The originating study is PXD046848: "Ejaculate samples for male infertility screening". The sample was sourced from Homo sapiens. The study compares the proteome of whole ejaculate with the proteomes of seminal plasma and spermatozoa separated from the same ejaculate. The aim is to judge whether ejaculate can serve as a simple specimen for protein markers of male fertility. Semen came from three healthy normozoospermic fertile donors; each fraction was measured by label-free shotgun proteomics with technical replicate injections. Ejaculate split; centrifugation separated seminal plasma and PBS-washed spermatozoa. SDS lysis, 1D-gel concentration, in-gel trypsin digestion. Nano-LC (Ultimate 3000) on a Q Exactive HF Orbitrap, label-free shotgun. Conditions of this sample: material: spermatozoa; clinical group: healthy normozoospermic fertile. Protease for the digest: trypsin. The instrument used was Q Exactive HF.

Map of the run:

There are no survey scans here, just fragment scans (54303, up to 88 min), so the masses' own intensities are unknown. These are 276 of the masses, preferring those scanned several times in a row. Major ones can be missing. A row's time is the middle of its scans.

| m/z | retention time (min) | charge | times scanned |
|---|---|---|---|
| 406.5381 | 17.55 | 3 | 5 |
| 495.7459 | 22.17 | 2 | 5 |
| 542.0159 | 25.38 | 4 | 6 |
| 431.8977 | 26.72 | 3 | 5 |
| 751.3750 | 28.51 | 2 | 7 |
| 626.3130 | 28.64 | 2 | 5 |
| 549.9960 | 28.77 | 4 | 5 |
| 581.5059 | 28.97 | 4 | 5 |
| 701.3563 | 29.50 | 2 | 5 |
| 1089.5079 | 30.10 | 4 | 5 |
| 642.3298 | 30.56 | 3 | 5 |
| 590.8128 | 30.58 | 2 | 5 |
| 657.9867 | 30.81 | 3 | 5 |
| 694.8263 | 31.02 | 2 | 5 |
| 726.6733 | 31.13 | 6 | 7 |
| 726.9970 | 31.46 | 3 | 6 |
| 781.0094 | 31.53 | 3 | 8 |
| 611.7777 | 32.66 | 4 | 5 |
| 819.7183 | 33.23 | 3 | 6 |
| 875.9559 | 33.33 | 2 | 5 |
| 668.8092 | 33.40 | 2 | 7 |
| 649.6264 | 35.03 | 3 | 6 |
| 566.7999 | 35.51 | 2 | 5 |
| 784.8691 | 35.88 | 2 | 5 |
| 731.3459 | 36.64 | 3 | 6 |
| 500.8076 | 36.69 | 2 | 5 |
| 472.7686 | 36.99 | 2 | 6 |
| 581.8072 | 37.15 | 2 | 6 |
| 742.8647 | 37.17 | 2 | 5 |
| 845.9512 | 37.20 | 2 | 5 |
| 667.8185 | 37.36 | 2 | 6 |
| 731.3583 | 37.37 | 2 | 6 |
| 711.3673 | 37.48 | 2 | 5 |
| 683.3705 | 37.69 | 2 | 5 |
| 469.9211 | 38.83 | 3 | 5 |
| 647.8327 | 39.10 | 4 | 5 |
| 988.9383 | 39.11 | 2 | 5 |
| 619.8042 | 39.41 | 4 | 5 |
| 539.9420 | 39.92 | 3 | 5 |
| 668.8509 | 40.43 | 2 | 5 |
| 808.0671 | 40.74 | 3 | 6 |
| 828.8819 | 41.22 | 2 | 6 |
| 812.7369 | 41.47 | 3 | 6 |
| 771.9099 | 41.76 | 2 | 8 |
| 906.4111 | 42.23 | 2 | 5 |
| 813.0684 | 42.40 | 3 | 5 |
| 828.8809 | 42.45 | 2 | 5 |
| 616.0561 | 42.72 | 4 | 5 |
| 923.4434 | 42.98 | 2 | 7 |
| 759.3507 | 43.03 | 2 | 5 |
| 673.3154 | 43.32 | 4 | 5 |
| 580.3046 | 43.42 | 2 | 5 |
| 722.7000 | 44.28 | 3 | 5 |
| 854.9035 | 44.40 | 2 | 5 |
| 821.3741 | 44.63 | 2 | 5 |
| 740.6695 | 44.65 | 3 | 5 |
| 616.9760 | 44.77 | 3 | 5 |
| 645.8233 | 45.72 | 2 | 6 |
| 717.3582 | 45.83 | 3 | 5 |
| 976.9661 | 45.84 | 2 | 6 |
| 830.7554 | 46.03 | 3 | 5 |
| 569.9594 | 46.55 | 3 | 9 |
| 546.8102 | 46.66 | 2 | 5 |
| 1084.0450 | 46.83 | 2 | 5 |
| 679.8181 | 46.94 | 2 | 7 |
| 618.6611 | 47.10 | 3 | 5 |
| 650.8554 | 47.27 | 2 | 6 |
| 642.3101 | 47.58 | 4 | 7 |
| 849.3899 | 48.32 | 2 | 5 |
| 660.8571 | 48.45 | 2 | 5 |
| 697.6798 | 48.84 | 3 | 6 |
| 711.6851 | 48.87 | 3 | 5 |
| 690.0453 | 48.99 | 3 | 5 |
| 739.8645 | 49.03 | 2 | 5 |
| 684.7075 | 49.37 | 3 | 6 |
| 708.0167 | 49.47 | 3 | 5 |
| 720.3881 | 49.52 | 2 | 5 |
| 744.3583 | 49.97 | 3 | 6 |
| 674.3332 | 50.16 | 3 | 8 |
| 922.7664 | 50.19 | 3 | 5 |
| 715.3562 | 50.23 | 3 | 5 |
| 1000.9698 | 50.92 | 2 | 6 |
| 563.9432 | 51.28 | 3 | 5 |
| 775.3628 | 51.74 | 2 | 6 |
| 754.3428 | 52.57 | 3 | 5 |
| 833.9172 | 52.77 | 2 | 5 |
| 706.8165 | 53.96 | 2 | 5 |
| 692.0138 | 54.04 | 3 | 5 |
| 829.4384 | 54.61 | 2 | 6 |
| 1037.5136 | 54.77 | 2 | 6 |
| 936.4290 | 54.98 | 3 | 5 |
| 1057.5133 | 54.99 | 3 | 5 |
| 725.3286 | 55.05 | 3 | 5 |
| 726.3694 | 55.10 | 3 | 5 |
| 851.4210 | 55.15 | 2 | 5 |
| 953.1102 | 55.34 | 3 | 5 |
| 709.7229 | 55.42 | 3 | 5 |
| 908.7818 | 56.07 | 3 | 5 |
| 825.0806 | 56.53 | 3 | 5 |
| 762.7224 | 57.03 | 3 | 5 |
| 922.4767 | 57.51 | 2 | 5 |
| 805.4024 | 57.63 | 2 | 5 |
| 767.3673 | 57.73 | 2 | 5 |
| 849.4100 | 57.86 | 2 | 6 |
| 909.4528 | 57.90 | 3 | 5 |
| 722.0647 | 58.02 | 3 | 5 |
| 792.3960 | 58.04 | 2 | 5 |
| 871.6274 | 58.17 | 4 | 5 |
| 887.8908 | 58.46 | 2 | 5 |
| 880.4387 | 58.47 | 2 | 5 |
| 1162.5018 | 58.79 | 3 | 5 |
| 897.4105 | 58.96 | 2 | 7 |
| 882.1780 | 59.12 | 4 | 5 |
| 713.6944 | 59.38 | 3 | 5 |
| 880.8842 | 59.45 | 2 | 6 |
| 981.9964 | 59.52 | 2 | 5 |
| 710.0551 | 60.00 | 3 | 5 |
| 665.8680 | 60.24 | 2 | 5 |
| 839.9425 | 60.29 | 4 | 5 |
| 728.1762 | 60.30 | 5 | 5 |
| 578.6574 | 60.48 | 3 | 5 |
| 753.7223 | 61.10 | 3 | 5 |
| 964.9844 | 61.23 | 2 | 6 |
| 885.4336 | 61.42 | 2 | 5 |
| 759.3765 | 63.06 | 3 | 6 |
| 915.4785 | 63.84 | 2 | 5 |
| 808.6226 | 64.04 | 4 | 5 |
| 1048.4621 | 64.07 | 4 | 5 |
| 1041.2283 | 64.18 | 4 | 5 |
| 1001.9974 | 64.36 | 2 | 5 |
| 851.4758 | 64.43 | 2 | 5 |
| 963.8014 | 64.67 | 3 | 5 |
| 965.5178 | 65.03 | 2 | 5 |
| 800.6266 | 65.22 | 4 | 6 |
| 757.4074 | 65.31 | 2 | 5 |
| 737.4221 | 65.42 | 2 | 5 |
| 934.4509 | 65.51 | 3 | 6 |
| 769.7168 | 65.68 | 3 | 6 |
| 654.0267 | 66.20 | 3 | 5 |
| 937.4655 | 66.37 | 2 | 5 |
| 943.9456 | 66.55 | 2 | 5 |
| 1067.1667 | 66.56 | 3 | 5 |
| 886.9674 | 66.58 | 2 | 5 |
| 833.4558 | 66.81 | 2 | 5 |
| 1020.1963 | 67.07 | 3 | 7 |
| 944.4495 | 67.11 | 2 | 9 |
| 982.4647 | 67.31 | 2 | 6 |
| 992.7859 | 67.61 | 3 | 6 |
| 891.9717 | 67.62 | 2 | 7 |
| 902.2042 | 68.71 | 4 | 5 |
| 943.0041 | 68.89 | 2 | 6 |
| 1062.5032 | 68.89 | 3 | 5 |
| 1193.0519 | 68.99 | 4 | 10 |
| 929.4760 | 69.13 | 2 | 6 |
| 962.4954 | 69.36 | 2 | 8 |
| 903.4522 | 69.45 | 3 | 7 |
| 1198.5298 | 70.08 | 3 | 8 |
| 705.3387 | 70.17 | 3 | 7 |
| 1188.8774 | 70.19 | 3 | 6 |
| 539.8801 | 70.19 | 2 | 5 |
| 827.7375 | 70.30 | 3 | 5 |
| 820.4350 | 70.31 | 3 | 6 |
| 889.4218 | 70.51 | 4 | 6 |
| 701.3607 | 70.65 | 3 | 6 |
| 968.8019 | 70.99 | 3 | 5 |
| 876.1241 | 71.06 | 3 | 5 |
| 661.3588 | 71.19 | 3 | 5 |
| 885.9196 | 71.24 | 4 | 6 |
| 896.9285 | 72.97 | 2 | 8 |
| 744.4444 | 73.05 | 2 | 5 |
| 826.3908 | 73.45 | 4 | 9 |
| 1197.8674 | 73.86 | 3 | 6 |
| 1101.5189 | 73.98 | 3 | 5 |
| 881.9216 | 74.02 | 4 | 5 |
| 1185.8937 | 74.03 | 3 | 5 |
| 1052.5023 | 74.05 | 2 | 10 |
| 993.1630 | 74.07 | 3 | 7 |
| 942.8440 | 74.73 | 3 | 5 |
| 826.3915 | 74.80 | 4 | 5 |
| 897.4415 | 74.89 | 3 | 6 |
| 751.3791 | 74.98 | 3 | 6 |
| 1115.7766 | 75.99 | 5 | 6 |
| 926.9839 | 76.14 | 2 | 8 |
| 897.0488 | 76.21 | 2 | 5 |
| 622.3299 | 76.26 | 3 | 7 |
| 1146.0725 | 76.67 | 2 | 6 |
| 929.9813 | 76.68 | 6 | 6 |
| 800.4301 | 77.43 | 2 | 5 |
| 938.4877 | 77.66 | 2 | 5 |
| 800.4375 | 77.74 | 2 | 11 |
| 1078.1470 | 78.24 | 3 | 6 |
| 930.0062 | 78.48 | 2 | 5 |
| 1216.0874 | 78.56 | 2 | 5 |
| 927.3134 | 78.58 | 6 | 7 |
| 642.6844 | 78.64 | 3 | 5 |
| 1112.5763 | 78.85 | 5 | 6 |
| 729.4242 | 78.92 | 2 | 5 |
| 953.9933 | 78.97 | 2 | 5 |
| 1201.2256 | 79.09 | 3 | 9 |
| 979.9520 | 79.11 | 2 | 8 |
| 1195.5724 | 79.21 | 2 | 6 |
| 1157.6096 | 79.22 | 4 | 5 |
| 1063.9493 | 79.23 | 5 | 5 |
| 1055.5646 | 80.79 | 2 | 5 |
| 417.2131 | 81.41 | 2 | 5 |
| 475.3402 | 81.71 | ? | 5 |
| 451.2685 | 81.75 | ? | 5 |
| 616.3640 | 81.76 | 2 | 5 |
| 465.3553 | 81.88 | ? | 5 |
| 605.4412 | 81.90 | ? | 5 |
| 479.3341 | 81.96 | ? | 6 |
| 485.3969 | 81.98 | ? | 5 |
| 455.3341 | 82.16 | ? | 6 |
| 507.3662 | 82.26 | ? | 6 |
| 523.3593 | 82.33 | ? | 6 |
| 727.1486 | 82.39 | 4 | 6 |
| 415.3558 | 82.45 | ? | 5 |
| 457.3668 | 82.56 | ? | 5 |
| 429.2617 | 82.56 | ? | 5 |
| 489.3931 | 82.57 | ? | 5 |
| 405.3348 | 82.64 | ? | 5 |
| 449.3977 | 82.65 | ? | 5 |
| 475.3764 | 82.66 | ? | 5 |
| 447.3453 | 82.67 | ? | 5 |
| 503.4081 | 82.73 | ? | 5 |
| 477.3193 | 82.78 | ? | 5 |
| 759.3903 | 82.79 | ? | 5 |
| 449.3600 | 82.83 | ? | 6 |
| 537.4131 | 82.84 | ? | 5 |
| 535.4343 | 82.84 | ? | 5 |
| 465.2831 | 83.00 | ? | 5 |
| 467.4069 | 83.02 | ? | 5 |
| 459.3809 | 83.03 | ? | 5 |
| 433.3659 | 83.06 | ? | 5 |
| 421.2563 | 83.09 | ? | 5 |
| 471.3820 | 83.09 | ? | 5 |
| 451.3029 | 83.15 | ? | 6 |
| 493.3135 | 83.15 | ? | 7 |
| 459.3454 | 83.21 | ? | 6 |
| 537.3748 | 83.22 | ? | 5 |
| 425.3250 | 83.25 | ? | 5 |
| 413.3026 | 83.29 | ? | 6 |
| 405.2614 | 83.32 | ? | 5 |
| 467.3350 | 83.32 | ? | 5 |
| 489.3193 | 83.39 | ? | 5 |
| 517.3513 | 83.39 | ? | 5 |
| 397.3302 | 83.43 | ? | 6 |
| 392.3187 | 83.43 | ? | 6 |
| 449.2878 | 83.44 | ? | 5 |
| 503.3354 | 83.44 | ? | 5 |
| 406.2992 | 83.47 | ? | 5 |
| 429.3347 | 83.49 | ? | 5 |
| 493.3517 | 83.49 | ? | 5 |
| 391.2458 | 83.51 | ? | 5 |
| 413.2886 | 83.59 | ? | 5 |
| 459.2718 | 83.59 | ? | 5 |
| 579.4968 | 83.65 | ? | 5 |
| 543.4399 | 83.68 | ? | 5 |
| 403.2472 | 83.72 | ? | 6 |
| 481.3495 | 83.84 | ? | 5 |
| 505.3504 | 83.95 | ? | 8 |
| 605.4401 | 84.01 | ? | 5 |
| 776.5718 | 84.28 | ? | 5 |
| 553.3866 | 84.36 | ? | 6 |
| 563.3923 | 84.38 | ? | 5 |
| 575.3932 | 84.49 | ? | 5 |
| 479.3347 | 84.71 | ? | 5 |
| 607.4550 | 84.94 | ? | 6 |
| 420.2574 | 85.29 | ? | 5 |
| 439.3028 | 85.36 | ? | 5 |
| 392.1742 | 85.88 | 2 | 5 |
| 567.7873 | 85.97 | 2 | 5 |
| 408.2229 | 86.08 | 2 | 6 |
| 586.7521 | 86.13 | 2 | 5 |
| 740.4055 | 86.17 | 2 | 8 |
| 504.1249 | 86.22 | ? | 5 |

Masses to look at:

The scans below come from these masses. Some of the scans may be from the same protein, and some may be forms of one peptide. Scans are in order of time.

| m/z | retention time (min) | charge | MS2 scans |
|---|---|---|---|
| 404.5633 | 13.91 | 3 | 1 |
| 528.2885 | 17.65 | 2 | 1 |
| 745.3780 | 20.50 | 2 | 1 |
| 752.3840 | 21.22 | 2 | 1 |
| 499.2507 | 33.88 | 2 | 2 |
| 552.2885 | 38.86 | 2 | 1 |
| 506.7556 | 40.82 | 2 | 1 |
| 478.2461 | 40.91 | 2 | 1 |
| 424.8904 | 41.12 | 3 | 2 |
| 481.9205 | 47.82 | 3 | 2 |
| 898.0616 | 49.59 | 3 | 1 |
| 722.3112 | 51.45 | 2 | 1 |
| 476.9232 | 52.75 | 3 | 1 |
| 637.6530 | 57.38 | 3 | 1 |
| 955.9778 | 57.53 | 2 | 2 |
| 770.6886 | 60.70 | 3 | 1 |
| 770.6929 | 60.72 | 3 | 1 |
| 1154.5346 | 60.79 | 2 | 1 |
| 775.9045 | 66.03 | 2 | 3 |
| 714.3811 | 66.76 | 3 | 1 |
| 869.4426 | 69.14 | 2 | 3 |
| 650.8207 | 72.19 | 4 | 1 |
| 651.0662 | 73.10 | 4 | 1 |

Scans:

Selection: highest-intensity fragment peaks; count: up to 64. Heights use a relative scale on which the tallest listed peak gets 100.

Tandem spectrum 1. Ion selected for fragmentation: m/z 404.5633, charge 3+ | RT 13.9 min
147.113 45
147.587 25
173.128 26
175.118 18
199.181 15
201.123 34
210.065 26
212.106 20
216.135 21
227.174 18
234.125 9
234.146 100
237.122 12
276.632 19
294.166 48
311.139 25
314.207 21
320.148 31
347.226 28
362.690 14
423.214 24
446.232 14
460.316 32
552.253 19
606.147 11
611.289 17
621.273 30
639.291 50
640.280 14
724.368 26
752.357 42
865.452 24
Interpretation: RHEESILLSK (99%)
Source protein: Protein SPATA31F3 (SPATA31F3, A6NFA0)
Explained peaks:
y1	147.113
b2++	147.587
SI-CO internal	173.128
IL-CO internal	199.181
SI internal	201.123
b3++	212.106
y2-H2O	216.135
IL internal	227.174
y2	234.146
b4++	276.632
b2	294.166
b5-H2O++	311.139
SIL internal	314.207
b5++	320.148
y3	347.226
b3	423.214
y4	460.316
b4	552.253
a5	611.289
b5-H2O	621.273
b5	639.291
b6	752.357
b7	865.452

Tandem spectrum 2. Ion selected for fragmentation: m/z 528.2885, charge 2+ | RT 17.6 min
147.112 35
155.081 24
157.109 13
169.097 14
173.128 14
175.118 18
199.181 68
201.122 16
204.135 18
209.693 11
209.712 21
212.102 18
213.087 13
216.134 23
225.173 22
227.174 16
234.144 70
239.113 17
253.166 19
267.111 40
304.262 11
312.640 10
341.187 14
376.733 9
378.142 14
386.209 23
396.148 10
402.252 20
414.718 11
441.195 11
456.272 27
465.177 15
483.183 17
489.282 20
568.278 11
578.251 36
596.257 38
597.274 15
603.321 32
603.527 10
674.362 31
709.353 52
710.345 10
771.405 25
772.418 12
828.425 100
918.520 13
Against scan 1, the neutral mass is about 156.11 Da lighter. Shared peaks include that scan's y1 and y2. Shifted by that mass: scan 1's b3 to 267.111 (b2 here), b4 to 396.148 (b3 here), b5 to 483.183 (b4 here), b6 to 596.257 (b5 here), b7 to 709.353 (b6 here).
Interpretation: HEESILLSK (99%)
Source protein: Protein SPATA31F3 (SPATA31F3, A6NFA0)
Explained peaks:
y1	147.112
y2-H2O	216.134
y2	234.144
a2	239.113
b2	267.111
b3-H2O	378.142
b3	396.148
b4-H2O	465.177
b4	483.183
b5-H2O	578.251
b5	596.257
b6	709.353
y8	918.520

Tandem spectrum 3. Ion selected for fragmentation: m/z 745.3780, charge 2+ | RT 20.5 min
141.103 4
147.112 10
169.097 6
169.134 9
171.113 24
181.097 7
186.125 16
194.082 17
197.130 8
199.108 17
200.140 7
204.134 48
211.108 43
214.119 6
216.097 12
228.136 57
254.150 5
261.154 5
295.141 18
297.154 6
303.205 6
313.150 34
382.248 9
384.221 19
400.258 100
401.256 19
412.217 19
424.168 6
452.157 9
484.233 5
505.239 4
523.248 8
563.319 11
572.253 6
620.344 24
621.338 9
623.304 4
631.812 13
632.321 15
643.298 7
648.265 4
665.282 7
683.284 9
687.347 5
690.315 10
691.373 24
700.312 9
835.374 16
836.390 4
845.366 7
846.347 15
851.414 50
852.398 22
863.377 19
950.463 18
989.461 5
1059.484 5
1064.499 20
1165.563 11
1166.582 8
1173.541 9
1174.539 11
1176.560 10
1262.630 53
Interpretation: VQPTNVC[+57.0215]AGYPVGK (99%)
Source protein: Acrosin (ACR, P10323)
Explained peaks:
y1	147.112
PV-CO internal	169.134
PT-CO internal	171.113
PT-H2O internal	181.097
y2-H2O	186.125
PV internal	197.130
PT internal	199.108
a2	200.140
y2	204.134
b2-NH3	211.108
NV internal	214.119
TN internal	216.097
b2	228.136
PVG internal	254.150
PTN-H2O internal	295.141
y3	303.205
PTN internal	313.150
y4-H2O	382.248
y4	400.258
PTNV internal	412.217
C[+57.0215]AGY internal	452.157
b5-NH3	523.248
y5	563.319
PTNVC[+57.0215] internal	572.253
y6	620.344
b6-H2O	621.338
y12-NH3++	623.304
y12++	631.812
y7	691.373
y8	851.414
b8-H2O	852.398
y9	950.463
y10	1064.499
y11	1165.563
y12	1262.630

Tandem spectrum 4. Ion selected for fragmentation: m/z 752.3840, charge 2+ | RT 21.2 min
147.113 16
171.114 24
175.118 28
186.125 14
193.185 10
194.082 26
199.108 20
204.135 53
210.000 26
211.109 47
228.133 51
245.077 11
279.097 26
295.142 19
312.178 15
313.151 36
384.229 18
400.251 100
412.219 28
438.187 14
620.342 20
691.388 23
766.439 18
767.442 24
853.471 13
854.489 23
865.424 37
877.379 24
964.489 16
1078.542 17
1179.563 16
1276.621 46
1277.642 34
Against scan 3, the neutral mass is about 14.01 Da heavier. Recurring here: that scan's b2, y1, y2, y4, y6 and y7. Shifted by that mass: scan 3's y8 to 865.424, y9 to 964.489, y11 to 1179.563, y12 to 1276.621.
Interpretation: VQPTNVC[+71.0371]AGYPVGK (90%)
Source protein: Acrosin (ACR, P10323)
Explained peaks:
y1	147.113
PT-CO internal	171.114
y2-H2O	186.125
PT internal	199.108
y2	204.135
b2-NH3	211.109
b2	228.133
PTN-H2O internal	295.142
PTN internal	313.151
y4	400.251
PTNV internal	412.219
y6	620.342
y7	691.388
y8	865.424
y9	964.489
y10	1078.542
y11	1179.563
y12	1276.621

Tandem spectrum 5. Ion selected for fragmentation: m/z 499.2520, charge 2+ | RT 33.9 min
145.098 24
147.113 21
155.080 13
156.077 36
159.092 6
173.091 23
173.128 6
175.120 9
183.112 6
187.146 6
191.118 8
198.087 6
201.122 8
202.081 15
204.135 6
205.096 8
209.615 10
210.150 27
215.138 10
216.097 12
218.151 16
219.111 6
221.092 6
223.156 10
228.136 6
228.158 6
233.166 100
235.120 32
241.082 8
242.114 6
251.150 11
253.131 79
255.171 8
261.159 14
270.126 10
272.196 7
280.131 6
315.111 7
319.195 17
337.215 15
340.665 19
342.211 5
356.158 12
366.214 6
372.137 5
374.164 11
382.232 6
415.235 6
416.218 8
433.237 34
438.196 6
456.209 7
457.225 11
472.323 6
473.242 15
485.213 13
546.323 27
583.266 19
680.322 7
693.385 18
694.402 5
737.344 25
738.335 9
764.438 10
Interpretation: FIGPGC[+57.0215]LPH (99%)
Source protein: Acrosin (ACR, P10323)
Explained peaks:
y1	156.077
a2	233.166
y2-H2O	235.120
y2	253.131
b2	261.159
PGC[+57.0215] internal	315.111
y6++	340.665
y3	366.214
GPGC[+57.0215] internal	372.137
b4	415.235
y5	583.266
y6	680.322
y7	737.344

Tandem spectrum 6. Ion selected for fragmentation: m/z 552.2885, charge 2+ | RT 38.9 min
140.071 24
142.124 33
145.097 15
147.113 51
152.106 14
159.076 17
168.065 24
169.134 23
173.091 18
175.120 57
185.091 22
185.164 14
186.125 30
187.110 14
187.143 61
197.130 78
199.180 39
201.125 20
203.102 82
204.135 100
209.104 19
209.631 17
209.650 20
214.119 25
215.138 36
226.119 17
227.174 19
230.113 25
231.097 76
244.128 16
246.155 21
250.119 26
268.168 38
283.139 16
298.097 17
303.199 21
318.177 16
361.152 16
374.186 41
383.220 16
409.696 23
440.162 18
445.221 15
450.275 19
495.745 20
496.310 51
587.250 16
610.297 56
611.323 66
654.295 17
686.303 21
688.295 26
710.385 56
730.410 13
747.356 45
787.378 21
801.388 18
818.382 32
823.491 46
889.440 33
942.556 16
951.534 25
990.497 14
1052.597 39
Interpretation: LTAAHC[+57.0215]FVGK (99%)
Source protein: Acrosin (ACR, P10323)
Explained peaks:
y1	147.113
y2-H2O	186.125
y2-NH3	187.110
a2	187.143
b2-H2O	197.130
y2	204.135
b2	215.138
TAA-H2O internal	226.119
TAA internal	244.128
b3-H2O	268.168
y3	303.199
y6++	374.186
y7++	409.696
y8++	445.221
y4	450.275
y9++	495.745
y5	610.297
b6	654.295
y6	747.356
y7	818.382
y8	889.440
y9	990.497

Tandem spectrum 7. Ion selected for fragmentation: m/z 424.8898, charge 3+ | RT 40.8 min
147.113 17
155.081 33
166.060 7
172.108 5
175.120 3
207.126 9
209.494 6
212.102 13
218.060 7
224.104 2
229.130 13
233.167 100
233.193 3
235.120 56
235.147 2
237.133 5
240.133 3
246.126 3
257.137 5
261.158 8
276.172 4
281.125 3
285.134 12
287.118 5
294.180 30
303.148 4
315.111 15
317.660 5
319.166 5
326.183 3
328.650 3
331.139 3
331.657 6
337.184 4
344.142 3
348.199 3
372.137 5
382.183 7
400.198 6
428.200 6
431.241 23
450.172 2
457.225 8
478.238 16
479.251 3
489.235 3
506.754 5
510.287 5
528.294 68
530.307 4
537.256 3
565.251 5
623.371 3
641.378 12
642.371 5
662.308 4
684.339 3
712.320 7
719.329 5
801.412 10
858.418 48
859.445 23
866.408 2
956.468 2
Compared with scan 5, this peptide measures about 275.16 Da heavier. The peaks in common include scan 5's b2. Moved by the same mass, divided by the ion's charge: scan 5's y1 to 431.241 (y3 here), y2 to 528.294 (y4 here), y3 to 641.378 (y5 here), y5 to 858.418 (y7 here), y6++ to 478.238 (y8++ here).
Interpretation: FIGPGC[+57.0215]LPHFK (99%)
Source protein: Acrosin (ACR, P10323)
Explained peaks:
y1	147.113
GP internal	155.081
GPG internal	212.102
GC[+57.0215] internal	218.060
a2	233.167
PH internal	235.120
HF-CO internal	257.137
b2	261.158
y2-H2O	276.172
HF internal	285.134
y2	294.180
PGC[+57.0215] internal	315.111
y8+++	319.166
LPH internal	348.199
PHF internal	382.183
y3	431.241
y8++	478.238
y9++	506.754
y4	528.294
y5	641.378
PGC[+57.0215]LPH internal	662.308
y6	801.412
y7	858.418

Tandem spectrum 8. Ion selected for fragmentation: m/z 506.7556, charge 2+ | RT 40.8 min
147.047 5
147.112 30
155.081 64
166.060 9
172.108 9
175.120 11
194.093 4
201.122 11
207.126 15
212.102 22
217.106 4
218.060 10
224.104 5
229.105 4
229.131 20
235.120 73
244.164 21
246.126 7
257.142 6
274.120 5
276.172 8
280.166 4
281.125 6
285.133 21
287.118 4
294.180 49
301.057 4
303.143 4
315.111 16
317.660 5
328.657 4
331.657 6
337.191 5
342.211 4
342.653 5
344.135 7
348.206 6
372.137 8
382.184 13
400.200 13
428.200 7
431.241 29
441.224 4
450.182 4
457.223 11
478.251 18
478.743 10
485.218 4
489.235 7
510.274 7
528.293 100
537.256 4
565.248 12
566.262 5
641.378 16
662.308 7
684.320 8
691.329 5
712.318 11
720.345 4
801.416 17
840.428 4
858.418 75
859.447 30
Relative to scan 7, the neutral mass is about 260.15 Da lighter. The peaks in common include that scan's y1, y2, y3, y4, y5, y6 and y7.
Interpretation: GPGC[+57.0215]LPHFK (99%)
Source protein: Acrosin (ACR, P10323)
Explained peaks:
y1	147.112
b2	155.081
b3-H2O	194.093
PH-CO internal	207.126
b3	212.102
GC[+57.0215] internal	218.060
PH internal	235.120
C[+57.0215]L-CO internal	246.126
HF-CO internal	257.142
C[+57.0215]L internal	274.120
y2-H2O	276.172
HF internal	285.133
y2	294.180
PGC[+57.0215] internal	315.111
b4	372.137
PGC[+57.0215]L internal	428.200
y3	431.241
a5	457.223
y8++	478.251
b5	485.218
y4	528.293
y5	641.378
PGC[+57.0215]LPH internal	662.308
y6	801.416
y7	858.418

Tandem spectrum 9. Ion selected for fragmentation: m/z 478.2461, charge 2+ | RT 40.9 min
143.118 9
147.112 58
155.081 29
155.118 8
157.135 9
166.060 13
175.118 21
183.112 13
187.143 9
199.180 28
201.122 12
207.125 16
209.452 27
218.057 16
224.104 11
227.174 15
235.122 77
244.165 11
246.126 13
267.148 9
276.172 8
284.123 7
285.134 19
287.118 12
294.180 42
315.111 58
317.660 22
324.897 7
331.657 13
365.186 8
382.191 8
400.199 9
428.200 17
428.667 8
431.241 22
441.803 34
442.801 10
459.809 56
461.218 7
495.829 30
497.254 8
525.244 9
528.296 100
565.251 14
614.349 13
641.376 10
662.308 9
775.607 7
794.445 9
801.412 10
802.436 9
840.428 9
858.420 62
Against scan 8, the neutral mass is about 57.02 Da lighter. The peaks in common include scan 8's y1, y2, y3, y4, y5, y6 and y7. Shifted by that mass: scan 8's b3 to 155.081 (b2 here), b4 to 315.111 (b3 here), b5 to 428.200 (b4 here).
Interpretation: PGC[+57.0215]LPHFK (99%)
Source protein: Acrosin (ACR, P10323)
Explained peaks:
y1	147.112
b2	155.081
GC[+57.0215] internal	218.057
y2-H2O	276.172
HF internal	285.134
a3	287.118
y2	294.180
b3	315.111
b6++	331.657
a4	400.199
b4	428.200
y3	431.241
a5	497.254
b5	525.244
y4	528.296
y5	641.376
b6	662.308
y6	801.412
y7	858.420

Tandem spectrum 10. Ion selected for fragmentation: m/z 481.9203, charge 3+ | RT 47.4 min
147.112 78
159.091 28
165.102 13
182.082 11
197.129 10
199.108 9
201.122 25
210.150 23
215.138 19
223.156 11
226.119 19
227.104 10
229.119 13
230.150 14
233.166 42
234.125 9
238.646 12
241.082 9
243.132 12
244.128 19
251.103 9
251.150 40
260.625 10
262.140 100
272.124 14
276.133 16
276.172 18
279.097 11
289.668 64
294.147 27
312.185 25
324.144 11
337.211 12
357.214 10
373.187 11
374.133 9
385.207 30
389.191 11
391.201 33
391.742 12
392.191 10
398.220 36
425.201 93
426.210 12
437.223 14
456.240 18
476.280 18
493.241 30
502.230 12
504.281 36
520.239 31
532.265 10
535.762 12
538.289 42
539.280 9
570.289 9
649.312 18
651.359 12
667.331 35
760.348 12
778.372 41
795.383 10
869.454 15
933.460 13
Interpretation: LFLHWINPEM[+15.9949]K (99%)
Source protein: Protein SPATA31F3 (SPATA31F3, A6NFA0)
Explained peaks:
y1	147.112
imm(W)	159.091
y2-CH4SO	230.150
a2	233.166
y4++	260.625
y2	294.147
y4-CH4SO	456.240
y4-H2O	502.230
y4	520.239
y8++	535.762
y5-CH4SO	570.289
b10++	649.312
y7-CH4SO	869.454
y7	933.460
Further peaks fit a co-eluting peptide: FKDIFQEIYDK, charge 3, m/z 482.58; its peaks: y2 262.140, b2 276.172, y3 425.201, b4 504.281, y4 538.289, y5 667.331, y6 795.383

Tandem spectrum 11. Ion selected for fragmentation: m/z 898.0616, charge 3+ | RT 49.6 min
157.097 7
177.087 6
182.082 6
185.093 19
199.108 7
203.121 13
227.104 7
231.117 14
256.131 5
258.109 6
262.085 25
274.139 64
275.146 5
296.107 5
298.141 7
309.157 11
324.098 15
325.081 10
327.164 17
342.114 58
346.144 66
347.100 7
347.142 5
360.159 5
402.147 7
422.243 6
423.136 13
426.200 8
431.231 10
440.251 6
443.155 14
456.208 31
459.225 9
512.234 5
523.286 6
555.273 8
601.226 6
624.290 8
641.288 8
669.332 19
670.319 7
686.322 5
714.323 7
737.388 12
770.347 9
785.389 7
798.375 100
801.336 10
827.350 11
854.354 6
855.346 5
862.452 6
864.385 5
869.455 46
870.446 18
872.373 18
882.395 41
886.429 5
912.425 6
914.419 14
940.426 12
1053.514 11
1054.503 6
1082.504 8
Interpretation: TTEDPEAQPPSTEEEGLIFC[+57.0215]DAPSA with an M+1 precursor (60%); something unlisted (40%)
Source protein: Protein SPATA31F3 (SPATA31F3, A6NFA0), if the peptide is right
Explained peaks:
y2	177.087
b2-H2O	185.093
y3-H2O	256.131
y3	274.139
y4-H2O	327.164
b8-H2O	854.354
b8-NH3	855.346
b8	872.373

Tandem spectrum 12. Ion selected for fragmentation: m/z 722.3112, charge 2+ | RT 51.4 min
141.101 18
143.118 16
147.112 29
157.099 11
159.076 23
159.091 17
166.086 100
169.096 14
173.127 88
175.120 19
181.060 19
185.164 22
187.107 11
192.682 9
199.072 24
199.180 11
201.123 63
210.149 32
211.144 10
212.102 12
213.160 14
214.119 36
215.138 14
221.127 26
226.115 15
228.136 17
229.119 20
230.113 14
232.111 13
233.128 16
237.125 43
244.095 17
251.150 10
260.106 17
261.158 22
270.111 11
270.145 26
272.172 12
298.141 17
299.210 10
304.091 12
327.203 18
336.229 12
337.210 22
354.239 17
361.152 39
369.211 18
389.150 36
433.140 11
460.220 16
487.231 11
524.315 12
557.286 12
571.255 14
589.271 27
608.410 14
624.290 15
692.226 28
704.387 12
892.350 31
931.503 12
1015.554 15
Interpretation: TVC[+57.0215]VEMGDVESAF (99%)
Source protein: 4-trimethylaminobutyraldehyde dehydrogenase (ALDH9A1, P49189)
Explained peaks:
y1	166.086
a2	173.127
b2	201.123
y2	237.125
b3	361.152
C[+57.0215]VE internal	389.150
EMGD internal	433.140
b4	460.220
b5-H2O	571.255
b5	589.271
b8	892.350

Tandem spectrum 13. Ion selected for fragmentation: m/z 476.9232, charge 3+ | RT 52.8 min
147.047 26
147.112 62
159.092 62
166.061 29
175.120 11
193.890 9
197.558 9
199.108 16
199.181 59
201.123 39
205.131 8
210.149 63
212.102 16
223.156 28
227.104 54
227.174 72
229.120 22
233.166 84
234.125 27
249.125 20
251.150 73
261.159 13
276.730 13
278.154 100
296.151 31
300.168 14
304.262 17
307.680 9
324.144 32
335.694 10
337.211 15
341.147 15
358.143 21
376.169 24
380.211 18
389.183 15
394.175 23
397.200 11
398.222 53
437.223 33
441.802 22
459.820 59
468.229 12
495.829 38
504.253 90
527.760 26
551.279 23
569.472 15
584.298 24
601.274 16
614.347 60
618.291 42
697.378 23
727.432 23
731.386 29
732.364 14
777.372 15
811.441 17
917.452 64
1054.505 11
Interpretation: LFLHWINPEMK with an M+1 precursor (99%)
Source protein: Protein SPATA31F3 (SPATA31F3, A6NFA0)
Explained peaks:
y1	147.112
imm(W)	159.092
a2	233.166
b2	261.159
y2	278.154
NPE internal	341.147
PEM internal	358.143
y3-H2O	389.183
y4	504.253
y8++	527.760
y9++	584.298
y5-NH3	601.274
y5	618.291
b5	697.378
y6	731.386
y7	917.452
y8	1054.505

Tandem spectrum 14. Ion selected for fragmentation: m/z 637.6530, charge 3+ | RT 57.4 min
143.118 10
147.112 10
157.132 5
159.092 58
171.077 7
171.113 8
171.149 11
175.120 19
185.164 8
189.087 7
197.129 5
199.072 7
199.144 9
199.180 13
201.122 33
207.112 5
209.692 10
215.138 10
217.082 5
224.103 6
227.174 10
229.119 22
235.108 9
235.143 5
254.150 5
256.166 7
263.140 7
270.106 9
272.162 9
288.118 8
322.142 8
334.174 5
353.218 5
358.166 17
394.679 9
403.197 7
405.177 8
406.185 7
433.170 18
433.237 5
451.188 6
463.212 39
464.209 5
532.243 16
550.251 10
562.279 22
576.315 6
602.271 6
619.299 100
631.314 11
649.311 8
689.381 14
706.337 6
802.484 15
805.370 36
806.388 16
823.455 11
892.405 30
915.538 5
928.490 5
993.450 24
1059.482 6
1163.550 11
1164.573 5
Interpretation: ESAYVVVGITSWGVGC[+57.0215]AR (99%)
Source protein: Acrosin (ACR, P10323)
Explained peaks:
GI-CO internal	143.118
imm(W)	159.092
GI internal	171.113
VV-CO internal	171.149
y1	175.120
a2	189.087
IT-H2O internal	197.129
b2-H2O	199.072
VV internal	199.144
AY-CO internal	207.112
IT internal	215.138
b2	217.082
AY internal	235.108
YV-CO internal	235.143
GIT-H2O internal	254.150
VVG internal	256.166
YV internal	263.140
b3-H2O	270.106
GIT internal	272.162
b3	288.118
SAY internal	322.142
AYV internal	334.174
y7-NH3++	394.679
y7++	403.197
y3	406.185
b4-H2O	433.170
b4	451.188
y4	463.212
b5-H2O	532.243
b5	550.251
y5	562.279
y6-NH3	602.271
y6	619.299
b6-H2O	631.314
b6	649.311
y7	805.370
y8	892.405
y9	993.450
y11	1163.550

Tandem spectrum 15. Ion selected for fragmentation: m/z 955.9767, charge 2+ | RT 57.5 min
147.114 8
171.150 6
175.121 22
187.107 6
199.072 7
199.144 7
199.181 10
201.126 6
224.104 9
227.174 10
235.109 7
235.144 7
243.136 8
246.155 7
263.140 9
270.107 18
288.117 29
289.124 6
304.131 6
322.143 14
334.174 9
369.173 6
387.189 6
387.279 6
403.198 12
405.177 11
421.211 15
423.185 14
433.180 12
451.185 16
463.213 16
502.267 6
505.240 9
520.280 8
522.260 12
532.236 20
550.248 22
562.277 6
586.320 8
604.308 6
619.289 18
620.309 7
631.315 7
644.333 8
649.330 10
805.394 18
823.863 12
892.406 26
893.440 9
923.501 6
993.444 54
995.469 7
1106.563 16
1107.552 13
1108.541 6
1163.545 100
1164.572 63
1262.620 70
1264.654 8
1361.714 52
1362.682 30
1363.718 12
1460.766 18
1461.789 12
Same neutral mass as scan 14, at another charge and at about the same time. Shared peaks include that scan's b5, y1, y4, y5, y6, y8, y9 and y11.
Interpretation: ESAYVVVGITSWGVGC[+57.0215]AR (99%)
Source protein: Acrosin (ACR, P10323)
Explained peaks:
VV-CO internal	171.150
y1	175.121
b2-H2O	199.072
VV internal	199.144
AY internal	235.109
YV-CO internal	235.144
y2	246.155
YV internal	263.140
b3-H2O	270.107
b3	288.117
AYV internal	334.174
a4	423.185
b4-H2O	433.180
b4	451.185
y4	463.213
b5-H2O	532.236
b5	550.248
y5	562.277
y6	619.289
b6-H2O	631.315
b6	649.330
b8	805.394
y8	892.406
y9	993.444
b11	1106.563
y11	1163.545
y12	1262.620
y13	1361.714
y14	1460.766

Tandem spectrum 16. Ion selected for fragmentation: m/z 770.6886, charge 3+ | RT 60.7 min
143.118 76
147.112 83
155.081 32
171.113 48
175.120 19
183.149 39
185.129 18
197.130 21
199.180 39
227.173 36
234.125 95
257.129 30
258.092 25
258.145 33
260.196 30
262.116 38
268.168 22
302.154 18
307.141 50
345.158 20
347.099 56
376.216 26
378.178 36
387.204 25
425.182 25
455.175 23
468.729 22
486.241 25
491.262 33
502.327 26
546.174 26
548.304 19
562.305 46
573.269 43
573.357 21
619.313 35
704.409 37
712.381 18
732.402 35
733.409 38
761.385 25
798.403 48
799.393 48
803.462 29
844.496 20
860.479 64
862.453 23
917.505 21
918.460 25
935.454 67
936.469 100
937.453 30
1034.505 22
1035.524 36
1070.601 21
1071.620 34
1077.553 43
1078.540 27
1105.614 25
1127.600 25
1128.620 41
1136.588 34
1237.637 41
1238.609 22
Interpretation: ILC[+57.0215]ADPC[+57.0215]C[+57.0215]Q[+0.9840]IC[+57.0215]NVMALEIK with an M+1 precursor (50%); ILC[+57.0215]ADPC[+57.0215]C[+57.0215]QIC[+57.0215]NVMALEIK with an M+2 precursor (35%); something unlisted (15%)
Source protein: Protein SPATA31F3 (SPATA31F3, A6NFA0)
Explained peaks for the leading candidate:
y1	147.112
a2	199.180
b2	227.173
y2	260.196
b3	387.204
y4	502.327
b5	573.269
y5	573.357
y6	704.409
y7	803.462
y8	917.505
y9	1077.553

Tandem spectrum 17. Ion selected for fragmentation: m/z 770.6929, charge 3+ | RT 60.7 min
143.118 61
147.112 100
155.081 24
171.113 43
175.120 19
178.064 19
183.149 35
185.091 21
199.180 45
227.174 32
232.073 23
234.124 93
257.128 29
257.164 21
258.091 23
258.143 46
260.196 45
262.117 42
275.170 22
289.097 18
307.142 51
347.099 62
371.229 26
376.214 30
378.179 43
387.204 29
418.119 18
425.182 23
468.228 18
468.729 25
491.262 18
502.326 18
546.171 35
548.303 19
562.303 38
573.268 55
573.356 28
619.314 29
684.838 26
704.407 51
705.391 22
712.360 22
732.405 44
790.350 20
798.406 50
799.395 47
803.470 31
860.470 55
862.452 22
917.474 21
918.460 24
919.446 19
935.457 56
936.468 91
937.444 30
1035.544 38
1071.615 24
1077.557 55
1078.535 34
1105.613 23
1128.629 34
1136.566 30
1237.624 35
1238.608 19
Interpretation: ILC[+57.0215]ADPC[+57.0215]C[+57.0215]QIC[+57.0215]NVMALEIK with an M+2 precursor (90%)
Source protein: Protein SPATA31F3 (SPATA31F3, A6NFA0)
Explained peaks:
y1	147.112
a2	199.180
b2	227.174
y2	260.196
C[+57.0215]AD internal	347.099
y3-H2O	371.229
b3	387.204
PC[+57.0215]C[+57.0215] internal	418.119
y4	502.326
b5	573.268
y5	573.356
y6	704.407
y7	803.470
y9	1077.557

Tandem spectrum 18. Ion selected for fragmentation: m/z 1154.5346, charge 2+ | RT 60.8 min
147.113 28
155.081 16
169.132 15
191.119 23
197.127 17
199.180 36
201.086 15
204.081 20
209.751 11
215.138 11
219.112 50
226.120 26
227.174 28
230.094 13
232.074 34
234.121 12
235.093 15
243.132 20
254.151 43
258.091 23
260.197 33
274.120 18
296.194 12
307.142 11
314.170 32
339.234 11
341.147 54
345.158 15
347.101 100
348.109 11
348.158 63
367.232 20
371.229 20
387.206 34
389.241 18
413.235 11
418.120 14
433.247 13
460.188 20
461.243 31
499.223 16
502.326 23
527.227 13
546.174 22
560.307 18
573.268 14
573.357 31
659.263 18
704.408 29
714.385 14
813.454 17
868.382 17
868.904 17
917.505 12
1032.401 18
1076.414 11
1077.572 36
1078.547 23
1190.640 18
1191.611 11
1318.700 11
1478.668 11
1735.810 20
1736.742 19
Interpretation: ILC[+57.0215]ADPC[+57.0215]C[+57.0215]QIC[+57.0215]NVMALEIK (99%)
Source protein: Protein SPATA31F3 (SPATA31F3, A6NFA0)
Explained peaks:
y1	147.113
a2	199.180
b2	227.174
y2	260.197
ALE internal	314.170
LC[+57.0215]A internal	345.158
C[+57.0215]AD internal	347.101
y3-H2O	371.229
b3	387.206
y3	389.241
PC[+57.0215]C[+57.0215] internal	418.120
LC[+57.0215]AD internal	460.188
y4	502.326
b5	573.268
y5	573.357
PC[+57.0215]C[+57.0215]QI internal	659.263
y6	704.408
y8	917.505
y10	1190.640
y11	1318.700
y14	1735.810

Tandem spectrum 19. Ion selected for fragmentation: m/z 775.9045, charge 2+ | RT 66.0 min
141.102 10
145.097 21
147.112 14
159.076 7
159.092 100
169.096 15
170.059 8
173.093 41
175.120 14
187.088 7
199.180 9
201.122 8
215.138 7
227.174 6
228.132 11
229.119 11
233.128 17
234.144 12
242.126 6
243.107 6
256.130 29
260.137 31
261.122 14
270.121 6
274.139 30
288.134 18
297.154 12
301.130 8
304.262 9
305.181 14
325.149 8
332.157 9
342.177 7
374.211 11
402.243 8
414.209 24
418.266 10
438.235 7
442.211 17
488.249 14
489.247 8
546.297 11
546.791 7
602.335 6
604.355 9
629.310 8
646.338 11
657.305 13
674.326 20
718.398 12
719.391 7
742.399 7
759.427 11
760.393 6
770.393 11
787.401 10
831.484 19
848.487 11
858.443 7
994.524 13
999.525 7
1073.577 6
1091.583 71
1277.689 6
Interpretation: TATWPYLNWIASK (99%)
Source protein: Acrosin (ACR, P10323)
Explained peaks:
a2	145.097
y1	147.112
AS internal	159.076
imm(W)	159.092
b2	173.093
LN internal	228.132
PY-CO internal	233.128
y2	234.144
b3-H2O	256.130
TW-CO internal	260.137
PY internal	261.122
TW-H2O internal	270.121
b3	274.139
TW internal	288.134
NW internal	301.130
y3	305.181
y4	418.266
b4-H2O	442.211
PYLN internal	488.249
y9++	546.297
y5	604.355
PYLNW internal	674.326
y6	718.398
y7	831.484
y8	994.524
y9-H2O	1073.577
y9	1091.583
y10	1277.689

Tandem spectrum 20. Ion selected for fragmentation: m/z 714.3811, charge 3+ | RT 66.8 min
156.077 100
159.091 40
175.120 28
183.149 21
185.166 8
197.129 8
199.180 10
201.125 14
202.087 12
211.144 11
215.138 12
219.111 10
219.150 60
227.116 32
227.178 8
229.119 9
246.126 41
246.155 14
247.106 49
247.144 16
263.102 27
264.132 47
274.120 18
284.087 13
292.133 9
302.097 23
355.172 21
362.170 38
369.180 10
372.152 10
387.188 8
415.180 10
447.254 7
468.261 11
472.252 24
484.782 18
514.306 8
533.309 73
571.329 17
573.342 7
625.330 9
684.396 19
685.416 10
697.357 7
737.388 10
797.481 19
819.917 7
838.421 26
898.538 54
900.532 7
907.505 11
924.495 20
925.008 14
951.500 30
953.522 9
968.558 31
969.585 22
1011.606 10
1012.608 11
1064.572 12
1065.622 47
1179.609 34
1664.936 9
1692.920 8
Interpretation: unassigned

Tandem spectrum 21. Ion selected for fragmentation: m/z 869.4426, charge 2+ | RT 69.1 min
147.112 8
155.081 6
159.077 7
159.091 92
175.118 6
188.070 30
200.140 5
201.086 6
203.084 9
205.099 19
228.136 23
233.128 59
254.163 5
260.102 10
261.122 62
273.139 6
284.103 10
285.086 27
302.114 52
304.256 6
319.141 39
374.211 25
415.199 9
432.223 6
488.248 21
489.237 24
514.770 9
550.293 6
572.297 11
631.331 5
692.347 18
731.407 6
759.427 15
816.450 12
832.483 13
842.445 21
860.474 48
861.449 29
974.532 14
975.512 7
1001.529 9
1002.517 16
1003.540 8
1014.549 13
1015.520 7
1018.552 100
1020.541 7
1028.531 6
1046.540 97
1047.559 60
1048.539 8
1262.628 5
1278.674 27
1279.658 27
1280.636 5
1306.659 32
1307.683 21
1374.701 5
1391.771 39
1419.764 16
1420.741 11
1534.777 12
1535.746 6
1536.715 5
Interpretation: RPGIYTATWPYLNW (99%)
Source protein: Acrosin (ACR, P10323)
Explained peaks:
imm(W)	159.091
y1	205.099
b2	254.163
y2-NH3	302.114
y2	319.141
PYL internal	374.211
y3-NH3	415.199
y3	432.223
b9-H2O++	514.770
b10++	572.297
y5	692.347
b7	759.427
b8-H2O	842.445
b8	860.474
a9	1018.552
b9-H2O	1028.531
b9	1046.540
a11	1278.674
b11	1306.659
b12	1419.764

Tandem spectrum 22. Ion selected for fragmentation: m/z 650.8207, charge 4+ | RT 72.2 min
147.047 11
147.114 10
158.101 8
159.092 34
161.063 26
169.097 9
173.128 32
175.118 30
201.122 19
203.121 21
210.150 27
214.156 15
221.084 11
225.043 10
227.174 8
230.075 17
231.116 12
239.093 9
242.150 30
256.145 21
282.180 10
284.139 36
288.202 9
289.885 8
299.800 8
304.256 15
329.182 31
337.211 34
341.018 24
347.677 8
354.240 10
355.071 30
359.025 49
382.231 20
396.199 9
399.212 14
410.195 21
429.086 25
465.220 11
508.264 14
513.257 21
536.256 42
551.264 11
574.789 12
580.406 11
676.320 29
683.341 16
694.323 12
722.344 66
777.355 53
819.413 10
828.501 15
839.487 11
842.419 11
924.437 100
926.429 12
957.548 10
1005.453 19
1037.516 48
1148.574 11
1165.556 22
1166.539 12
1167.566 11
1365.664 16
Interpretation: AAQHGAWPWMVSLQIFTYNSHR (99%)
Source protein: Acrosin (ACR, P10323)
Explained peaks:
imm(W)	159.092
SL-CO internal	173.128
y1	175.118
SL internal	201.122
MV-CO internal	203.121
LQ-CO internal	214.156
MV internal	231.116
LQ internal	242.150
WP-CO internal	256.145
WP internal	284.139
SLQ internal	329.182
y3	399.212
b8++	410.195
b5	465.220
a6	508.264
y4	513.257
b6	536.256
y9-NH3++	574.789
y5	676.320
y11++	683.341
b7	722.344
y6	777.355
y7	924.437
b9	1005.453
y8	1037.516
y9	1165.556
y11	1365.664

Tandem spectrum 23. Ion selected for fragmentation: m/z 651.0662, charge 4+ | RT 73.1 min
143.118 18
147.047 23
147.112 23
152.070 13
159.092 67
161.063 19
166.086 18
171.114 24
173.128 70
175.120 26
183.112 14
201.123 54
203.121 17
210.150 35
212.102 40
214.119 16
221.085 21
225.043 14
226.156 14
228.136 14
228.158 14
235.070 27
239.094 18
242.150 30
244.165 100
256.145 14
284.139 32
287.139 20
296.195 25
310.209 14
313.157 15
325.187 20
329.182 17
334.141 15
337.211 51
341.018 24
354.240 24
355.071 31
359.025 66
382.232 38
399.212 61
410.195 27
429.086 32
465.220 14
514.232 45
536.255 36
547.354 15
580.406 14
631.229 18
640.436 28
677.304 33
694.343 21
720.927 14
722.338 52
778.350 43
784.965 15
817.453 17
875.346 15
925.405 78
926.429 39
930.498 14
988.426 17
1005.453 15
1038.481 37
Against scan 22, the neutral mass is about 0.98 Da heavier. Recurring here: that scan's b5, b6, b7, b8++, b9, y1 and y3. Moved by the same mass: that scan's y4 to 514.232, y5 to 677.304, y6 to 778.350, y7 to 925.405, y8 to 1038.481.
Interpretation: AAQHGAWPWMVSLQIFTYN[+0.9840]SHR (98%)
Source protein: Acrosin (ACR, P10323)
Explained peaks:
imm(W)	159.092
y1	175.120
SLQ internal	329.182
y3	399.212
b8++	410.195
b5	465.220
y4	514.232
b6	536.255
y5	677.304
a7	694.343
b7	722.338
y6	778.350
y7	925.405
b9-NH3	988.426
b9	1005.453
y8	1038.481

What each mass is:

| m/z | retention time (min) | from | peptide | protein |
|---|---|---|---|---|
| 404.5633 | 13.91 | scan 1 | RHEESILLSK | SPATA31F3 |
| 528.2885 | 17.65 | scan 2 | HEESILLSK | SPATA31F3 |
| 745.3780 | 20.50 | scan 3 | VQPTNVC[+57.0215]AGYPVGK | ACR |
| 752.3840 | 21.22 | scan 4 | VQPTNVC[+71.0371]AGYPVGK | ACR |
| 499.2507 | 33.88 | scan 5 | FIGPGC[+57.0215]LPH | ACR |
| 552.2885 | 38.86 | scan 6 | LTAAHC[+57.0215]FVGK | ACR |
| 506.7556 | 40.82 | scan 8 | GPGC[+57.0215]LPHFK | ACR |
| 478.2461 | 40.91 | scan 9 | PGC[+57.0215]LPHFK | ACR |
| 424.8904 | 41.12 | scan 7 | FIGPGC[+57.0215]LPHFK | ACR |
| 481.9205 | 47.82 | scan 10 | LFLHWINPEM[+15.9949]K | SPATA31F3 |
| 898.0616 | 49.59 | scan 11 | TTEDPEAQPPSTEEEGLIFC[+57.0215]DAPSA with an M+1 precursor (uncertain) | SPATA31F3, if the peptide is right |
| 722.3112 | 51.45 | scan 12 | TVC[+57.0215]VEMGDVESAF | ALDH9A1 |
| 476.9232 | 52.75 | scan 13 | LFLHWINPEMK with an M+1 precursor | SPATA31F3 |
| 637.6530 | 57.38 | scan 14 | ESAYVVVGITSWGVGC[+57.0215]AR | ACR |
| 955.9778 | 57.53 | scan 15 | ESAYVVVGITSWGVGC[+57.0215]AR | ACR |
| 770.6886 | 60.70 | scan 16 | ILC[+57.0215]ADPC[+57.0215]C[+57.0215]Q[+0.9840]IC[+57.0215]NVMALEIK with an M+1 precursor (uncertain) | SPATA31F3 |
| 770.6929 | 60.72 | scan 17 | ILC[+57.0215]ADPC[+57.0215]C[+57.0215]QIC[+57.0215]NVMALEIK with an M+2 precursor | SPATA31F3 |
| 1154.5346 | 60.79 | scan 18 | ILC[+57.0215]ADPC[+57.0215]C[+57.0215]QIC[+57.0215]NVMALEIK | SPATA31F3 |
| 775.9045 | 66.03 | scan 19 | TATWPYLNWIASK | ACR |
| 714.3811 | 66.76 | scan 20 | not assigned | - |
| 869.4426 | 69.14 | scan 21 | RPGIYTATWPYLNW | ACR |
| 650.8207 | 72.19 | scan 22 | AAQHGAWPWMVSLQIFTYNSHR | ACR |
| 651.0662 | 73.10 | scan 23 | AAQHGAWPWMVSLQIFTYN[+0.9840]SHR | ACR |

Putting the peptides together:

- Scans 1, 2, 10, 13, 16, 17 and 18: 4 peptides of Protein SPATA31F3 (SPATA31F3, A6NFA0). These scans cover residues 97-115, 261-271 and 274-283 of its 338 residues. Scan 11 may belong here too.
- Scans 3, 4, 5, 6, 7, 8, 9, 14, 15, 19, 21, 22 and 23: 10 peptides of Acrosin (ACR, P10323). These scans cover residues 48-69, 84-93, 157-167, 219-232, 251-268 and 271-288 of its 421 residues.